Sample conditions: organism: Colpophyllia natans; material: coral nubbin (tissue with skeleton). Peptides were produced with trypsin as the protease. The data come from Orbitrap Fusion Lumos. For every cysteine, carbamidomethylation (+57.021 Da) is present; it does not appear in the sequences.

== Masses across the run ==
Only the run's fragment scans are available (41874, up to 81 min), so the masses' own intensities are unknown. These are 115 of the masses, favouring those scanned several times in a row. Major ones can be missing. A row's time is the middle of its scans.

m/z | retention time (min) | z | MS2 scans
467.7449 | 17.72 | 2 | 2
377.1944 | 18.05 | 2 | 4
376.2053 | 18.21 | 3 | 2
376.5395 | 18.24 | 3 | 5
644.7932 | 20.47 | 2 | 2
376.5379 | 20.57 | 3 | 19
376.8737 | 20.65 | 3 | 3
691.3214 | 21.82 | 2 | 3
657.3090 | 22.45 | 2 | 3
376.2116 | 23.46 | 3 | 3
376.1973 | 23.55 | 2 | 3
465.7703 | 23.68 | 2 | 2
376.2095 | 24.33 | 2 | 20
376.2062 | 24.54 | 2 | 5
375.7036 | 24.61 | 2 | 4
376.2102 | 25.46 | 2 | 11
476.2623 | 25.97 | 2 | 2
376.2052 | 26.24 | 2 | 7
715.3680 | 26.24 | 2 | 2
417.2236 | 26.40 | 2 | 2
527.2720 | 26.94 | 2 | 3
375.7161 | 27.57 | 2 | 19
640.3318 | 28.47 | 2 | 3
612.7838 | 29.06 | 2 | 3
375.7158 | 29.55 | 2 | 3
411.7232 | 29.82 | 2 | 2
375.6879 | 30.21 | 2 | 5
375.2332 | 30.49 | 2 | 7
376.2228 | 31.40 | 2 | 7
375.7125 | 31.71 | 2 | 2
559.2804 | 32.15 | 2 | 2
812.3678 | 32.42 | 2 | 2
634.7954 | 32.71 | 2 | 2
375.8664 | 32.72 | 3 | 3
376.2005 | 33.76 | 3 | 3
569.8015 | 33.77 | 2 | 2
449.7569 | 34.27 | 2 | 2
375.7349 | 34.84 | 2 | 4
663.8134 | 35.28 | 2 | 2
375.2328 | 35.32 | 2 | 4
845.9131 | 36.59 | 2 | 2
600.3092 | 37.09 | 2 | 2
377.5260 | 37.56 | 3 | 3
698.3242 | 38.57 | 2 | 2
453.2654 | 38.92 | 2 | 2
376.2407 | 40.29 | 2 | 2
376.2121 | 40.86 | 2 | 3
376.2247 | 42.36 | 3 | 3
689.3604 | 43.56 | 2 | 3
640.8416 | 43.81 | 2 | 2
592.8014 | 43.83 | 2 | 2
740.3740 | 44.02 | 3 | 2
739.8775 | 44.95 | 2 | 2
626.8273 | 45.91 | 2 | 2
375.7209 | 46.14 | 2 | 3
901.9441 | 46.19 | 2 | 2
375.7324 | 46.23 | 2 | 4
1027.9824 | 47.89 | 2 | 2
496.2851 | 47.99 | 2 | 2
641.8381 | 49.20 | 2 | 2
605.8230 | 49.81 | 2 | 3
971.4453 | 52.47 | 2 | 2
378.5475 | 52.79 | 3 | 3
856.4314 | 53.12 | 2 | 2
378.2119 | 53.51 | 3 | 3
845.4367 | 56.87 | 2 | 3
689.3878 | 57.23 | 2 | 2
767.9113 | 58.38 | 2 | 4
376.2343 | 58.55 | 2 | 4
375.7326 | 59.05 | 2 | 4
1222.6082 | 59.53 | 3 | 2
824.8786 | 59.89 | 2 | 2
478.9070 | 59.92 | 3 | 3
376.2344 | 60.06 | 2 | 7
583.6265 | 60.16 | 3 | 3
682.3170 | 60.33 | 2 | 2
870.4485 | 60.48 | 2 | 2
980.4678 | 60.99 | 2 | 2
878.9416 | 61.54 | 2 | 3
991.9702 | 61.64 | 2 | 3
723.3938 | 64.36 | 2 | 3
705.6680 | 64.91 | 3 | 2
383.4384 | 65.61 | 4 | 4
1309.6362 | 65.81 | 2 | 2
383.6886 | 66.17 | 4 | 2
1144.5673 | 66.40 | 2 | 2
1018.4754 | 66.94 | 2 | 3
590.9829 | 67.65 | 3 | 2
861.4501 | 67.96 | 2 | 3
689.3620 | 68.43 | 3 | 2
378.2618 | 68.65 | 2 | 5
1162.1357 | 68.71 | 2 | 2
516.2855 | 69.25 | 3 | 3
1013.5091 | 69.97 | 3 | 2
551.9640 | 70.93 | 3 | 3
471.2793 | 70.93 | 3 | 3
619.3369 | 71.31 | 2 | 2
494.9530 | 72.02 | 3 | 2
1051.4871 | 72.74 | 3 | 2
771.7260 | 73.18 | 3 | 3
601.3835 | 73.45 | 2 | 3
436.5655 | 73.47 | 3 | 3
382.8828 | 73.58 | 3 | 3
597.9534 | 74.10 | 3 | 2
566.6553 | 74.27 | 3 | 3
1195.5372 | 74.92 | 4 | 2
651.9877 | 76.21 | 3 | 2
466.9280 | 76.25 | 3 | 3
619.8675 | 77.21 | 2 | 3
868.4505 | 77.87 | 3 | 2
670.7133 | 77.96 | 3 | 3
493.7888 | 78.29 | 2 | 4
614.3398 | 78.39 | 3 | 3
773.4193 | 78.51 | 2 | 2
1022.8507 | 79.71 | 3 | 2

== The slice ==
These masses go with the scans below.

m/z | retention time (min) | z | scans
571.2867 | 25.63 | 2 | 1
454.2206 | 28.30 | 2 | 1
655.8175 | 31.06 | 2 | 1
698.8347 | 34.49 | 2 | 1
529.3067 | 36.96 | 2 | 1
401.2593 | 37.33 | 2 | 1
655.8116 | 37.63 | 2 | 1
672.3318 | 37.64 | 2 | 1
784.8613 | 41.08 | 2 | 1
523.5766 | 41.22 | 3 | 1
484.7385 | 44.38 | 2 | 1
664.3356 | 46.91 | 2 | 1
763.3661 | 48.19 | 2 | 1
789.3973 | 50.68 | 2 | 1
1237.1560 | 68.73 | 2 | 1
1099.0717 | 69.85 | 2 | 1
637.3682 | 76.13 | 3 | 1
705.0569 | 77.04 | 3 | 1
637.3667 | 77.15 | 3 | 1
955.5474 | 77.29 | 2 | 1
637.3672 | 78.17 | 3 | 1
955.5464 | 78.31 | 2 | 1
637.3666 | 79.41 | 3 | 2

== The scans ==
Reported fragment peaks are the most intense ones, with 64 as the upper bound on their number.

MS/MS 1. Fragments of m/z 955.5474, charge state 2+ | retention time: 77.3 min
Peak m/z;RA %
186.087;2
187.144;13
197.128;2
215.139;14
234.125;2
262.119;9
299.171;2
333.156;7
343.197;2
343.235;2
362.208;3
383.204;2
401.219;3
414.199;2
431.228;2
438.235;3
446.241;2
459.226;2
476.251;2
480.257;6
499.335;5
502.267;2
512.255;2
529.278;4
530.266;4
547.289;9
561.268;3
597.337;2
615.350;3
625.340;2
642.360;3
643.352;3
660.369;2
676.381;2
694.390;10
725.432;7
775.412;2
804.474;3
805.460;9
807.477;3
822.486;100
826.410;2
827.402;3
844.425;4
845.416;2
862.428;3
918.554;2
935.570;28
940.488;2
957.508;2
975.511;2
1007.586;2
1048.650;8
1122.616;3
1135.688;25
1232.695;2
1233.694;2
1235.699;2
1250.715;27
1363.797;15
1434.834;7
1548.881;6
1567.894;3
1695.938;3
Possible peptides:
1. TLFNALDAILPPER(+14.02)PTK 20%
2. TLFNALDAILPPE(+14.02)RPTK 15%
The doubt is over which residue is modified.
Ions assigned, assuming the first: y11 (1250.72) | y10 (1135.69) | y12 (1363.80) | b2 (215.14) | a2 (187.14) | b5 (547.29) | y13 (1434.83) | int FNA (333.16) | y14 (1548.88) | b5-NH3 (530.27) | b5-H2O (529.28) | b3 (362.21) | b6-NH3 (643.35) | b6-H2O (642.36) | y15 (1695.94) | b4 (476.25) | int NALD (414.20) | int NAL (299.17) | b6 (660.37) | y11-NH3 (1233.69) | int LFNA (446.24) | b4-NH3 (459.23) | b2-H2O (197.13) | y11-H2O (1232.70)

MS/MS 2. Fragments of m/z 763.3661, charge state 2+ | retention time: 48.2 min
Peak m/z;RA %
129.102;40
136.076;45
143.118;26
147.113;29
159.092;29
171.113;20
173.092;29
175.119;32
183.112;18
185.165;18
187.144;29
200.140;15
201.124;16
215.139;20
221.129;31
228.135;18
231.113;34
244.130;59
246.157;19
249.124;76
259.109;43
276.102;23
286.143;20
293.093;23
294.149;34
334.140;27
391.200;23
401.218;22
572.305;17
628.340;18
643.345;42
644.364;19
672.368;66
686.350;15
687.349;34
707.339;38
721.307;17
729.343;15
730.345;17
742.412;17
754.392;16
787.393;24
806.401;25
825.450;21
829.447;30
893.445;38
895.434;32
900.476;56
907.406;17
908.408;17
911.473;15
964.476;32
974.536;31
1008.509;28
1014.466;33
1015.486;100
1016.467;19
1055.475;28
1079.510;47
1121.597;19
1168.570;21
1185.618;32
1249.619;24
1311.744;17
Possible peptides:
1. EFGLDASVADNIM(+15.99)K 99%
Ions assigned: a2 (249.12) | y9-CH4SO (900.48) | y10 (1079.51) | b2-H2O (259.11) | y6-CH4SO (643.35) | y1-H2O (129.10) | y6 (707.34) | y8 (893.45) | y2 (294.15) | y9 (964.48) | y12-CH4SO (1185.62) | y8-CH4SO (829.45) | y1 (147.11) | b3 (334.14) | y7 (806.40) | y12 (1249.62) | int GLD (286.14) | y7-CH4SO (742.41) | y5-CH4SO (572.31)

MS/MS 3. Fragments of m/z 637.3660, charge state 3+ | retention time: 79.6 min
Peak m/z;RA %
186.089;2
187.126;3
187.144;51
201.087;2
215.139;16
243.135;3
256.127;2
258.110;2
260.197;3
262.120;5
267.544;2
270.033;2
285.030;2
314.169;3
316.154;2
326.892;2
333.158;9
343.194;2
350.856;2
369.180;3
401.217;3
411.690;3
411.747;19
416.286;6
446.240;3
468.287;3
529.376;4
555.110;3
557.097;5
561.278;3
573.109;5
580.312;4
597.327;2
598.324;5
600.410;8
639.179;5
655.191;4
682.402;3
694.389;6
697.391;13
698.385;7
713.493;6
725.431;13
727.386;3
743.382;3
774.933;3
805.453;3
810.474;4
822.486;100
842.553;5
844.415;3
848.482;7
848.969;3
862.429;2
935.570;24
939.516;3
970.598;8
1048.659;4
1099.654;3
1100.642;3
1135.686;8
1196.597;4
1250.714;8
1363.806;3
Possible peptides:
1. TLFNALDAILPPER(+14.02)PTK 20%
2. TLFNALDAILPPE(+14.02)RPTK 15%
The doubt is over which residue is modified.
Ions assigned, assuming the first: a2 (187.14) | b2 (215.14) | int FNA (333.16) | y10 (1135.69) | y11 (1250.71) | y15²⁺ (848.48) | y12 (1363.81) | y12²⁺ (682.40) | int LFNA (446.24)

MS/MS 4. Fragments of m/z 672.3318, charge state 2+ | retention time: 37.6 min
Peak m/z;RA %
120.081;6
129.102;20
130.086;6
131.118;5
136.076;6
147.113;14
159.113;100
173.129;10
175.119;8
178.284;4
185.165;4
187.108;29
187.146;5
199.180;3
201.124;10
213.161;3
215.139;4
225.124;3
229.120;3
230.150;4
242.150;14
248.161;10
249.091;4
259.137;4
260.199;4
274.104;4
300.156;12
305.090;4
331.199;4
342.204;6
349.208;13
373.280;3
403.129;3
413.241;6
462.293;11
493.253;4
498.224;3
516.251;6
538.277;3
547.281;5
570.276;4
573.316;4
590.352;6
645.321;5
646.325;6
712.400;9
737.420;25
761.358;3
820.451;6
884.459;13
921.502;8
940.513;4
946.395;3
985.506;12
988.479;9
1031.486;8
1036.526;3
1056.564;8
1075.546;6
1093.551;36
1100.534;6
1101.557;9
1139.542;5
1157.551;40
Possible peptides:
1. SVGDTM(+15.99)FQLTTK 99%
Ions assigned: a2 (159.11) | y10 (1157.55) | y10-CH4SO (1093.55) | b2 (187.11) | y6 (737.42) | y1-H2O (129.10) | y1 (147.11) | int QL (242.15) | y7 (884.46) | y3 (349.21) | y8 (985.51) | y4 (462.29) | y2 (248.16) | y8-CH4SO (921.50) | immonium F (120.08) | y5 (590.35) | y9 (1100.53) | y1-NH3 (130.09) | y10-H2O (1139.54) | int LT-CO (187.15) | int GDT (274.10) | int TM(+15.99) (249.09) | int LT (215.14) | y3-H2O (331.20) | y10-H2O²⁺ (570.28) | y2-H2O (230.15) | y8²⁺ (493.25) | y9-CH4SO (1036.53)

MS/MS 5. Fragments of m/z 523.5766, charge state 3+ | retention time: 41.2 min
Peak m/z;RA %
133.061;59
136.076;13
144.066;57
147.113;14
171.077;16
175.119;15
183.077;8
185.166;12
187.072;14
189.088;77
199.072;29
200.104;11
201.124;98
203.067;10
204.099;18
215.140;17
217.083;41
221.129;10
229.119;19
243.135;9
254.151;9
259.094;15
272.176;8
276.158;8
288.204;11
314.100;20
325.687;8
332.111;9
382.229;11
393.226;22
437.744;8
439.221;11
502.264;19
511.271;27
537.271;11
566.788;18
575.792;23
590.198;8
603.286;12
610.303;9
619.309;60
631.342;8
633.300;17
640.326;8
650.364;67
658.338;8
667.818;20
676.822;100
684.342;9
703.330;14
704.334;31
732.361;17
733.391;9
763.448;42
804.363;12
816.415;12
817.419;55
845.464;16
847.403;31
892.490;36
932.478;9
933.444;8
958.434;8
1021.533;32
Possible peptides:
1. DTDSEEEIKEAFR 99%
Ions assigned: y11²⁺ (676.82) | a2 (189.09) | y5 (650.36) | y10²⁺ (619.31) | y6 (763.45) | b2 (217.08) | y7 (892.49) | y8 (1021.53) | b2-H2O (199.07) | y8²⁺ (511.27) | y9²⁺ (575.79) | y3 (393.23) | b3-H2O (314.10) | y11-H2O²⁺ (667.82) | y8-H2O²⁺ (502.26) | y9-H2O²⁺ (566.79) | int EI-CO (215.14) | y1 (175.12) | int EE (259.09) | y6²⁺ (382.23) | int DS (203.07) | int EI (243.14) | b3 (332.11) | y10-H2O²⁺ (610.30) | y7-H2O²⁺ (437.74) | y5²⁺ (325.69)

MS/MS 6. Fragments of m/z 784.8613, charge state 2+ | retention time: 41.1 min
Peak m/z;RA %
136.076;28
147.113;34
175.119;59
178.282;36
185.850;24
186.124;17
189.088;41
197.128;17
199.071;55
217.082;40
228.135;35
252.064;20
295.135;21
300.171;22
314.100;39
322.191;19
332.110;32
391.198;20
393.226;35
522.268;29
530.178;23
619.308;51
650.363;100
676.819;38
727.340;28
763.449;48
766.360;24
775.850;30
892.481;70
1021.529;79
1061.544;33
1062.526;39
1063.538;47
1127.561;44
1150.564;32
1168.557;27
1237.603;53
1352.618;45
Same neutral mass as scan 5, at another charge and at about the same time. Recurring here: that scan's y1, y3, y5, y6, y7, y8, y10²⁺ and y11²⁺.
Possible peptides:
1. DTDSEEEIKEAFR 99%
Ions assigned: y5 (650.36) | y8 (1021.53) | y7 (892.48) | y1 (175.12) | b2-H2O (199.07) | y10 (1237.60) | y10²⁺ (619.31) | y6 (763.45) | y11 (1352.62) | a2 (189.09) | b2 (217.08) | b3-H2O (314.10) | y11²⁺ (676.82) | y3 (393.23) | y9 (1150.56) | b3 (332.11) | precursor-H2O²⁺ (775.85) | y4 (522.27) | y12²⁺ (727.34) | b5-H2O (530.18) | y2 (322.19)

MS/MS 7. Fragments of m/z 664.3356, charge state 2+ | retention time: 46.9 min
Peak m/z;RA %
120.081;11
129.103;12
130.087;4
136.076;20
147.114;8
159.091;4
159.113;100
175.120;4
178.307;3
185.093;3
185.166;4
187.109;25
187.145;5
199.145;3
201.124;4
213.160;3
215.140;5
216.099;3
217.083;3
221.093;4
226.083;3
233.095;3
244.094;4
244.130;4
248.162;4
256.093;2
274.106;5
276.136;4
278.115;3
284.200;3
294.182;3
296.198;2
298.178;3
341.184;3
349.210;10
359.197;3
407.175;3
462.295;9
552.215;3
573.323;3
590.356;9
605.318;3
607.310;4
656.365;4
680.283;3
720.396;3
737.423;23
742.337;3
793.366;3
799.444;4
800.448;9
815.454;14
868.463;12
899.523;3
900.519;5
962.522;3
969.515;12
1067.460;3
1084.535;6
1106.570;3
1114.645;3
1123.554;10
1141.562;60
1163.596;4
Compared with scan 4, this peptide measures about 15.99 Da lighter. Shared peaks include scan 4's b2, y1, y2, y3, y4, y5 and y6. Moved by the same mass: scan 4's y7 to 868.46, y8 to 969.52, y9 to 1084.54, y10 to 1141.56.
Possible peptides:
1. SVGDTMFQLTTK 99%
Ions assigned: a2 (159.11) | y10 (1141.56) | b2 (187.11) | y6 (737.42) | y8 (969.52) | y1-H2O (129.10) | y7 (868.46) | immonium F (120.08) | y3 (349.21) | y10-H2O (1123.55) | y4 (462.30) | y5 (590.36) | y1 (147.11) | y9 (1084.54) | int GDT (274.11) | int LT (215.14) | int LT-CO (187.15) | y2 (248.16) | b3 (244.13) | int FQ (276.14) | y1-NH3 (130.09) | int TM (233.10) | y5-NH3 (573.32) | int DT (217.08) | y6-NH3 (720.40) | int MFQ (407.18) | int GDT-H2O (256.09)

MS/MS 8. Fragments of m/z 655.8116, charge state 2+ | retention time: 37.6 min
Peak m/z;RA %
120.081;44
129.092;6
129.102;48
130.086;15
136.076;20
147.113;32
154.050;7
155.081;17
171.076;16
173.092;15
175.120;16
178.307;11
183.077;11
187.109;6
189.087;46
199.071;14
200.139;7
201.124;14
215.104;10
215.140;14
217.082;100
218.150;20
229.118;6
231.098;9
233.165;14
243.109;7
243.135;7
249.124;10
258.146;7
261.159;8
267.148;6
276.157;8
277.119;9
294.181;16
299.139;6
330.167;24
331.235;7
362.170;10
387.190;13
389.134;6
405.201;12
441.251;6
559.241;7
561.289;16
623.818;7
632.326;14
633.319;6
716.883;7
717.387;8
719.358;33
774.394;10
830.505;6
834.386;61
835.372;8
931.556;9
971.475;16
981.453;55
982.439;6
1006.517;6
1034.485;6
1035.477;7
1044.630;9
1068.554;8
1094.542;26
Possible peptides:
1. SELFDSAGVEEK 99%
Ions assigned: b2 (217.08) | y8 (834.39) | y9 (981.45) | y1-H2O (129.10) | a2 (189.09) | immonium F (120.08) | y7 (719.36) | y1 (147.11) | y10 (1094.54) | b3 (330.17) | y5 (561.29) | y1-NH3 (130.09) | int LF-CO (233.17) | int EL-CO (215.14) | int VE-CO (201.12) | y6 (632.33) | b2-H2O (199.07) | y3-H2O (387.19) | y3 (405.20) | y2 (276.16) | int LF (261.16) | int EL (243.14) | y2-H2O (258.15) | b10 (1035.48) | int VE (229.12)

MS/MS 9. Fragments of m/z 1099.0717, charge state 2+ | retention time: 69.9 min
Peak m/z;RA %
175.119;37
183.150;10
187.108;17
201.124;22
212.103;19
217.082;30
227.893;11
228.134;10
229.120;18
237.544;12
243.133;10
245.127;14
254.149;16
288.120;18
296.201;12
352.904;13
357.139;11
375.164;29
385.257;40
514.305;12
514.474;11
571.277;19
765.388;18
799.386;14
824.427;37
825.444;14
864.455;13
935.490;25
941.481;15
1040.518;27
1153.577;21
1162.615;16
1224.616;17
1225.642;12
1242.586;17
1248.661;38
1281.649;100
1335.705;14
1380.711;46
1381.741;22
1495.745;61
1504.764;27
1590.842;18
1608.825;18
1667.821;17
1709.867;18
Possible peptides:
1. LTGSETLDVGALSEYFEPLR 90%
Ions assigned: y11 (1281.65) | y13 (1495.75) | y12 (1380.71) | y3 (385.26) | y6 (824.43) | y1 (175.12) | int SE (217.08) | y8 (1040.52) | int LS (201.12) | y9 (1153.58) | b6-H2O (571.28) | int LD (229.12) | y15 (1709.87) | y14 (1608.83) | y14-H2O (1590.84) | y10 (1224.62) | b3-H2O (254.15) | b8-H2O (799.39) | y4 (514.31) | int VGA (228.13)

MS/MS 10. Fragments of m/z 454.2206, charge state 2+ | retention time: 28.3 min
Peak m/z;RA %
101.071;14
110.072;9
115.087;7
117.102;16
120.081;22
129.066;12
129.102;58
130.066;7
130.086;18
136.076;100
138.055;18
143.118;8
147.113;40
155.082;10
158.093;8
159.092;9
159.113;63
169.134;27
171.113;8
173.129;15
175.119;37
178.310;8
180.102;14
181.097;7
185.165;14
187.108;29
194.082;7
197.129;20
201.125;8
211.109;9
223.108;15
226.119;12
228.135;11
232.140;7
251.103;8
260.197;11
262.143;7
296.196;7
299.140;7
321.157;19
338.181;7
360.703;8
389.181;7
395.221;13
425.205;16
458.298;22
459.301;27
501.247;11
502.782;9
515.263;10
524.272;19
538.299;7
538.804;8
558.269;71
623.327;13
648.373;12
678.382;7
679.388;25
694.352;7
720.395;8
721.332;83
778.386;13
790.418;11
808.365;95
Possible peptides:
1. VSYGYYR 98%
Ions assigned: immonium Y (136.08) | y6 (808.37) | y5 (721.33) | y4 (558.27) | a2 (159.11) | y1 (175.12) | b2 (187.11) | y2-NH3 (321.16) | int SY-CO (223.11) | y3 (501.25) | int SY (251.10) | y1-NH3 (158.09) | y2 (338.18) | b4-H2O (389.18)

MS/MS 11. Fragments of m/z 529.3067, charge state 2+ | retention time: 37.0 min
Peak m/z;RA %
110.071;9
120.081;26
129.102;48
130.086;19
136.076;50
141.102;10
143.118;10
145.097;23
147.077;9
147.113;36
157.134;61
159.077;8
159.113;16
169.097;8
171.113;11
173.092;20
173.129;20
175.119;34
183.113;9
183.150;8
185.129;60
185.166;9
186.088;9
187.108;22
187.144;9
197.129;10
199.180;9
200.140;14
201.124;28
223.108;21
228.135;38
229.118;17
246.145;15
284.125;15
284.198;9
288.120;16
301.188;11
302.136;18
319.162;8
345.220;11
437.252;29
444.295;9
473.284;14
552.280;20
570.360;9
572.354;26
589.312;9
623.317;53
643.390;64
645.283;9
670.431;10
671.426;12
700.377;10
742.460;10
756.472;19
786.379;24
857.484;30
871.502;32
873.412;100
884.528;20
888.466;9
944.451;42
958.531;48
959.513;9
Possible peptides:
1. VTDANLVLGR 99%
Ions assigned: y9 (958.53) | y1 (175.12) | y8 (857.48) | b2 (201.12) | a2 (173.13) | y6 (671.43) | y3 (345.22) | y7 (742.46) | b2-H2O (183.11) | y4 (444.30)

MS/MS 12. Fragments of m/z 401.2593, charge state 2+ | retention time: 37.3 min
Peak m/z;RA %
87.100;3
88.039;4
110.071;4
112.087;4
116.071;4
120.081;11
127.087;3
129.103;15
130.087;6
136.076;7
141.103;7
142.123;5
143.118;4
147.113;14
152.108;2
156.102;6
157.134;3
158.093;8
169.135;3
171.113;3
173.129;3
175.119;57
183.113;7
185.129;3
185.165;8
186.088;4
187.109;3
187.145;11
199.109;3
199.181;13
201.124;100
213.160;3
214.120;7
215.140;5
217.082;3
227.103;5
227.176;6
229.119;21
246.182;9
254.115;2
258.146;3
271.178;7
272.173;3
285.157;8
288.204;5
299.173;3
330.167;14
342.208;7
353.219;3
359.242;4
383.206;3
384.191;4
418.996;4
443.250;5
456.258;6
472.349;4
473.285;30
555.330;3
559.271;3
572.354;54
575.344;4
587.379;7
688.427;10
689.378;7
Possible peptides:
1. TIDLIVK 90%
Ions assigned: y1-H2O (129.10) | b3 (330.17) | y1 (147.11) | a2 (187.15) | y2 (246.18) | y5 (587.38) | y1-NH3 (130.09) | b4 (443.25) | b2 (215.14) | y4 (472.35) | immonium D (88.04)

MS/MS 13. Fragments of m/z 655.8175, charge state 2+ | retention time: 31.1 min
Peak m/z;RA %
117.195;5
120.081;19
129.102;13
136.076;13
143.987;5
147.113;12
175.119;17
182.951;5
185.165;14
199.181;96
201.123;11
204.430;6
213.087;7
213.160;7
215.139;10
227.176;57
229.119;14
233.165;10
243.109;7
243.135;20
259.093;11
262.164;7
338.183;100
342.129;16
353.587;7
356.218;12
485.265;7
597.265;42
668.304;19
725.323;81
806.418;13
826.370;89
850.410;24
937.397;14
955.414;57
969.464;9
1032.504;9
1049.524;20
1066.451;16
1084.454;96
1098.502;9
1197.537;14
Possible peptides:
1. LLEETGAGSDYR 99%
Ions assigned: y2 (338.18) | y10 (1084.45) | a2 (199.18) | y8 (826.37) | y7 (725.32) | b2 (227.18) | y9 (955.41) | y5 (597.27) | int LE (243.14) | y6 (668.30) | y1 (175.12) | y10-H2O (1066.45) | y9-H2O (937.40) | y11 (1197.54) | immonium Y (136.08) | b3 (356.22) | int EE (259.09) | int LE-CO (215.14) | b4 (485.27)

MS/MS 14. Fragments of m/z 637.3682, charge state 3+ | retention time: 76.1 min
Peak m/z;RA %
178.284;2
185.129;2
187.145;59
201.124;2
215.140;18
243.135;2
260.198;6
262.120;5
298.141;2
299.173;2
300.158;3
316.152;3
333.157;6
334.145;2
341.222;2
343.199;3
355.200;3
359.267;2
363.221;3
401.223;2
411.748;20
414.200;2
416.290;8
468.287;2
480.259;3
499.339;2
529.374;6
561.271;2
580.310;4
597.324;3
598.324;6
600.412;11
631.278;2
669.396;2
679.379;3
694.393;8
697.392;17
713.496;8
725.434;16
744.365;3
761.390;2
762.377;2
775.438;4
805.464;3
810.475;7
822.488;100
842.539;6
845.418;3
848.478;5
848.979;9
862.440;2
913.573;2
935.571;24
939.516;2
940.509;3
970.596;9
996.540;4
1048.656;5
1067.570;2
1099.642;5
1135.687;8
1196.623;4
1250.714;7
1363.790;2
Possible peptides: not identified

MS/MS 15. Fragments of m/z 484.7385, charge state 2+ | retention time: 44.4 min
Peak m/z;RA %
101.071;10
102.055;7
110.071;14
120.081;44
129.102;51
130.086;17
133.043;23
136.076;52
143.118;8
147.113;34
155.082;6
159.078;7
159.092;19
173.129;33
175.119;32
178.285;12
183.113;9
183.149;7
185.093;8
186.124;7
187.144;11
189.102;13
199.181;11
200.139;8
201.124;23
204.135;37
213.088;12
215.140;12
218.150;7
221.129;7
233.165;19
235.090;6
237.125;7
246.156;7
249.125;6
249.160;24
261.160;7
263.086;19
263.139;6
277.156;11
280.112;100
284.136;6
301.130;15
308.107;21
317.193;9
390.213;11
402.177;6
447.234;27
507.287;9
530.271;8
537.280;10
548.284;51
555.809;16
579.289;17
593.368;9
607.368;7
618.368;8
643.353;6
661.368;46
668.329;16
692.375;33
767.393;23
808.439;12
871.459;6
Possible peptides:
1. CFITGWGK 99%
Ions assigned: a2 (280.11) | y5 (548.28) | y1-H2O (129.10) | y6 (661.37) | immonium F (120.08) | y2 (204.14) | y1 (147.11) | y4 (447.23) | a1 (133.04) | b2 (308.11) | int FI-CO (233.17) | immonium W (159.09) | y1-NH3 (130.09) | int GWG (301.13) | int IT (215.14) | y7 (808.44) | y3 (390.21) | int IT-CO (187.14) | y5-H2O (530.27) | int TG (159.08) | y2-H2O (186.12) | int FI (261.16) | int TGWG (402.18) | y6-H2O (643.35)

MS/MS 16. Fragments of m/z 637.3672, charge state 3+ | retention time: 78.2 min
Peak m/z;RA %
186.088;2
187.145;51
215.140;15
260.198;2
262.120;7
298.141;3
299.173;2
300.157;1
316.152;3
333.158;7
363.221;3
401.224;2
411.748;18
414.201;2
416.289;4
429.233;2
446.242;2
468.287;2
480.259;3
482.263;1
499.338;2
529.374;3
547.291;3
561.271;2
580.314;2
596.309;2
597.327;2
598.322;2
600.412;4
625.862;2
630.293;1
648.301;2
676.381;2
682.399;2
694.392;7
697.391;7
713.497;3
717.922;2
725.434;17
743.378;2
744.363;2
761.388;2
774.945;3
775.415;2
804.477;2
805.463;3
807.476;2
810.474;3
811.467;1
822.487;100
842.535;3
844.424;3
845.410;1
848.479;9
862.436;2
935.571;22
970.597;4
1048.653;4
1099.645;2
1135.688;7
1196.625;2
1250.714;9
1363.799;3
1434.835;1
Possible peptides:
1. TLFNALDAILPPER(+14.02)PTK 20%
2. TLFNALDAILPPE(+14.02)RPTK 15%
The doubt is over which residue is modified.
Ions assigned, assuming the first: a2 (187.15) | b2 (215.14) | y11 (1250.71) | y15²⁺ (848.48) | y10 (1135.69) | int FNA (333.16) | y12 (1363.80) | y14²⁺ (774.95) | b5 (547.29) | y13²⁺ (717.92) | int NAL (299.17) | int LFNA (446.24) | int NALD (414.20) | y12²⁺ (682.40) | y11²⁺ (625.86) | int ALD (300.16) | y13 (1434.84)

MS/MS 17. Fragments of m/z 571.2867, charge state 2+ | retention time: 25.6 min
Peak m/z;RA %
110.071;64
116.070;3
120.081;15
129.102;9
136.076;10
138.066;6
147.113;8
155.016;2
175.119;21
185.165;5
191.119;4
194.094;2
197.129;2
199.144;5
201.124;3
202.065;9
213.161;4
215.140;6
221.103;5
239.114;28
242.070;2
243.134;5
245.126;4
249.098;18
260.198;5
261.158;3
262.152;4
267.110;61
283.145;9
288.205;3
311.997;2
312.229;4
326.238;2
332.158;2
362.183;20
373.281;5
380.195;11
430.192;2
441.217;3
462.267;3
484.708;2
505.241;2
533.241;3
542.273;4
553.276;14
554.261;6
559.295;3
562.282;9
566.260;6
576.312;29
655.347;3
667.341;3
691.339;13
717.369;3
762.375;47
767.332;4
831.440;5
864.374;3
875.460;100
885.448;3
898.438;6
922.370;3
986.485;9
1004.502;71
Possible peptides:
1. HEIADNSISR 99%
Ions assigned: y8 (875.46) | y9 (1004.50) | immonium H (110.07) | b2 (267.11) | y7 (762.38) | y5 (576.31) | a2 (239.11) | y1 (175.12) | b3-H2O (362.18) | b2-H2O (249.10) | y6 (691.34) | b3 (380.20) | y9-H2O (986.49) | precursor-H2O²⁺ (562.28) | b5 (566.26) | int EI-CO (215.14) | int EI (243.13) | b7 (767.33) | y2-NH3 (245.13) | y2 (262.15) | y4 (462.27) | int SI (201.12) | int DNSI (430.19)

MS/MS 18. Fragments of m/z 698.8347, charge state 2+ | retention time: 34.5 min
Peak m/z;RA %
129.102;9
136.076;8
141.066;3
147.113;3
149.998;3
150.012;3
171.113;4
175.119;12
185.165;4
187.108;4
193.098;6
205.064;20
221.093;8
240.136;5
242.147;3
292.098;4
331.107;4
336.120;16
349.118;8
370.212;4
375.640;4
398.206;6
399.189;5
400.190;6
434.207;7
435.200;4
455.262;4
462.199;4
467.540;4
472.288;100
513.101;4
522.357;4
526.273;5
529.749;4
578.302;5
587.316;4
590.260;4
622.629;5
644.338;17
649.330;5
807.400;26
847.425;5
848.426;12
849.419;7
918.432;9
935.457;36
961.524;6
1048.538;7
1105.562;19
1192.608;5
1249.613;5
Possible peptides:
1. M(+15.99)GSGIQYGDPSLR 99%
Ions assigned: y4 (472.29) | y8 (935.46) | y7 (807.40) | b2 (205.06) | y10 (1105.56) | y6 (644.34) | int YGD (336.12) | y1 (175.12) | y8-NH3 (918.43) | int YG (221.09) | immonium Y (136.08) | b4 (349.12) | a5 (434.21) | y9 (1048.54) | b5-CH4SO (398.21) | int YG-CO (193.10) | y12 (1249.61) | y11 (1192.61) | y5 (587.32) | b6 (590.26) | b5 (462.20) | b3 (292.10) | b4-H2O (331.11) | y4-NH3 (455.26) | int GI (171.11) | b2-CH4SO (141.07)

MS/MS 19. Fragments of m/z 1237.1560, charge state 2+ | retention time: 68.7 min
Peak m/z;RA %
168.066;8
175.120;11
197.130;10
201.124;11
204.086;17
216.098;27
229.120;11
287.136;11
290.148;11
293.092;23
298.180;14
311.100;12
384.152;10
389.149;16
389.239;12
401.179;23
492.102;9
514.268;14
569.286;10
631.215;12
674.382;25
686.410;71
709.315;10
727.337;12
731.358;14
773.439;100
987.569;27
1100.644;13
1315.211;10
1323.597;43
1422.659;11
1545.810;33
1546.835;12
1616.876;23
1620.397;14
Possible peptides:
1. NTGQITELAGCDLLTISPSLLEK 90%
Ions assigned: y7 (773.44) | y6 (686.41) | y14 (1545.81) | b2 (216.10) | y9 (987.57) | b4 (401.18) | y15 (1616.88) | int CDL (389.15) | b5 (514.27) | y10 (1100.64) | y3 (389.24) | b7-NH3 (727.34) | int DL (229.12) | int TGQ (287.14) | int IS (201.12) | b4-NH3 (384.15)

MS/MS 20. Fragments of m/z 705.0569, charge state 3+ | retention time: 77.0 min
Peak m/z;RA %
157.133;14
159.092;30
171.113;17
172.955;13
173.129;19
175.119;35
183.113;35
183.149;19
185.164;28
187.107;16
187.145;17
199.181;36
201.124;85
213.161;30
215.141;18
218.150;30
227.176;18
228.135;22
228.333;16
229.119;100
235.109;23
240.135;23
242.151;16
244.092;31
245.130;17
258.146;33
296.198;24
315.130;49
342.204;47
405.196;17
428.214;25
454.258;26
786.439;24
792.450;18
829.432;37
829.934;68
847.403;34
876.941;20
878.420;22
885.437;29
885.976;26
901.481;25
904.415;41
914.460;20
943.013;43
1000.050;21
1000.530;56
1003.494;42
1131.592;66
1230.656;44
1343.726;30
Possible peptides:
1. IDLIDQALVKVEEADELAK with an M+1 precursor 99%
Ions assigned: b2 (229.12) | a2 (201.12) | y15²⁺ 13C (829.93) | y10 (1131.59) | int DQA (315.13) | b3 (342.20) | y11 (1230.66) | y9 (1003.49) | y8 (904.42) | y15²⁺ (829.43) | y12 (1343.73) | y2 (218.15) | y16²⁺ (885.98) | int IDQA (428.21) | y18²⁺ (1000.05)

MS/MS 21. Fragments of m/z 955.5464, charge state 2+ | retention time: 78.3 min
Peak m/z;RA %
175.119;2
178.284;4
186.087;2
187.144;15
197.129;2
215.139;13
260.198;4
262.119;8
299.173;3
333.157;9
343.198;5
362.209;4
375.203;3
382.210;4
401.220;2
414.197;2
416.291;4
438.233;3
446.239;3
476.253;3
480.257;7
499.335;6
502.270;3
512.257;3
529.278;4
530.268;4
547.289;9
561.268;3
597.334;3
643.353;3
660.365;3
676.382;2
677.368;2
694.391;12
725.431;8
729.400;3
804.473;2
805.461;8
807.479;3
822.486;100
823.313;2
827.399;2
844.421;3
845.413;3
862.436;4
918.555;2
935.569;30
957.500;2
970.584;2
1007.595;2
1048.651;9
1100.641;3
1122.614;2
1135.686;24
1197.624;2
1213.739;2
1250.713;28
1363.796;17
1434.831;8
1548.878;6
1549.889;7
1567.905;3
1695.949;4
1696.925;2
Possible peptides:
1. TLFNALDAILPPER(+14.02)PTK 20%
2. TLFNALDAILPPE(+14.02)RPTK 15%
The doubt is over which residue is modified.
Ions assigned, assuming the first: y11 (1250.71) | y10 (1135.69) | y12 (1363.80) | a2 (187.14) | b2 (215.14) | b5 (547.29) | int FNA (333.16) | y13 (1434.83) | y14 13C (1549.89) | y14 (1548.88) | b5-H2O (529.28) | b3 (362.21) | y15 (1695.95) | b5-NH3 (530.27) | b4 (476.25) | int LFNA (446.24) | b6-NH3 (643.35) | int NAL (299.17) | int LFN (375.20) | b2-H2O (197.13) | int NALD (414.20)

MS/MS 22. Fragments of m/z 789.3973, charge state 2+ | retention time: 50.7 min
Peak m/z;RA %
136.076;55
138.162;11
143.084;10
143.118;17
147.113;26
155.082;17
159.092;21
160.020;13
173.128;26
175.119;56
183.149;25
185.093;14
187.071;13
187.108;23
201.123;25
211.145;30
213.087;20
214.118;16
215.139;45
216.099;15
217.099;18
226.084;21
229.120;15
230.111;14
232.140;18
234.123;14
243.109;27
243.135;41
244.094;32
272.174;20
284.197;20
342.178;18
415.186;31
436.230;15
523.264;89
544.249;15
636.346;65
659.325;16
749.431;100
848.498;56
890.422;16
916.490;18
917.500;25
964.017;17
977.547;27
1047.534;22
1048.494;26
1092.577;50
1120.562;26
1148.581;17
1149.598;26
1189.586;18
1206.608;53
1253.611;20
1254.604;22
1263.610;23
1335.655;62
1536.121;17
Possible peptides:
1. IEENDEVLISGFGR 99%
Ions assigned: y7 (749.43) | y5 (523.26) | y6 (636.35) | y12 (1335.66) | y1 (175.12) | y8 (848.50) | y11 (1206.61) | y10 (1092.58) | a2 (215.14) | b2 (243.14) | int EN (244.09) | y9 (977.55) | int IS-CO (173.13) | int IS (201.12) | int EN-H2O (226.08) | y2 (232.14) | y11-NH3 (1189.59) | y12-H2O²⁺ (659.33) | y4 (436.23) | int EV (229.12) | int EN-CO (216.10)

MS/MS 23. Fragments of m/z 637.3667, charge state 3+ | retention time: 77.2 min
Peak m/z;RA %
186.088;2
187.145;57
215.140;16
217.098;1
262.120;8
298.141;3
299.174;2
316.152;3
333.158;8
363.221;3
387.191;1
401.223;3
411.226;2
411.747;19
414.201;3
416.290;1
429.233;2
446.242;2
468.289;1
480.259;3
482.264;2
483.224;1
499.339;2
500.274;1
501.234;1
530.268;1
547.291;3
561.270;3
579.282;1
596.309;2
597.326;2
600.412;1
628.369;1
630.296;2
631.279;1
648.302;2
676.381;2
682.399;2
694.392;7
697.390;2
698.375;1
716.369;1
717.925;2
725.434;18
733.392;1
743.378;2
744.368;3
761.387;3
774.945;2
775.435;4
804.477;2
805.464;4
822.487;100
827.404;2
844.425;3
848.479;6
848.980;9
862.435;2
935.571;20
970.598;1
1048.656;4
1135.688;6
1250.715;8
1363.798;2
Possible peptides:
1. TLFNALDAILPPER(+14.02)PTK 20%
2. TLFNALDAILPPE(+14.02)RPTK 15%
The doubt is over which residue is modified.
Ions assigned, assuming the first: a2 (187.15) | b2 (215.14) | y15²⁺ 13C (848.98) | int FNA (333.16) | y11 (1250.72) | y10 (1135.69) | y15²⁺ (848.48) | b5 (547.29) | int NALD (414.20) | y14²⁺ (774.95) | y12 (1363.80) | int NAL (299.17) | int LFNA (446.24) | y13²⁺ (717.93) | y12²⁺ (682.40) | b5-NH3 (530.27)

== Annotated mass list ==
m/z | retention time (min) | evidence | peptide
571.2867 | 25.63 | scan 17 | HEIADNSISR
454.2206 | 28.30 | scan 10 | VSYGYYR
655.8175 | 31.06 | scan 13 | LLEETGAGSDYR
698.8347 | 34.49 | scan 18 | M(+15.99)GSGIQYGDPSLR
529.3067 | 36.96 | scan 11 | VTDANLVLGR
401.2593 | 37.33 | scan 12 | TIDLIVK
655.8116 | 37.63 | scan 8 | SELFDSAGVEEK
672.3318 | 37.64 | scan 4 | SVGDTM(+15.99)FQLTTK
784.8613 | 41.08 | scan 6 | DTDSEEEIKEAFR
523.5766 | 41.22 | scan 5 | DTDSEEEIKEAFR
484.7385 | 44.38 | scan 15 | CFITGWGK
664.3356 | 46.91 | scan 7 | SVGDTMFQLTTK
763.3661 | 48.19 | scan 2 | EFGLDASVADNIM(+15.99)K
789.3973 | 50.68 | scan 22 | IEENDEVLISGFGR
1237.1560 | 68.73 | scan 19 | NTGQITELAGCDLLTISPSLLEK
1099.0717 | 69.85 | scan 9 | LTGSETLDVGALSEYFEPLR
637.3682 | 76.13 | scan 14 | not assigned
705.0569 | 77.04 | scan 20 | IDLIDQALVKVEEADELAK with an M+1 precursor
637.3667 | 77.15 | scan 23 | TLFNALDAILPPER(+14.02)PTK (only a guess)
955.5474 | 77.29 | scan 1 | TLFNALDAILPPER(+14.02)PTK (only a guess)
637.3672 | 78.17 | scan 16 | TLFNALDAILPPER(+14.02)PTK (only a guess)
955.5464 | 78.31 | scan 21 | TLFNALDAILPPER(+14.02)PTK (only a guess)
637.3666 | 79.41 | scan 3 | TLFNALDAILPPER(+14.02)PTK (only a guess)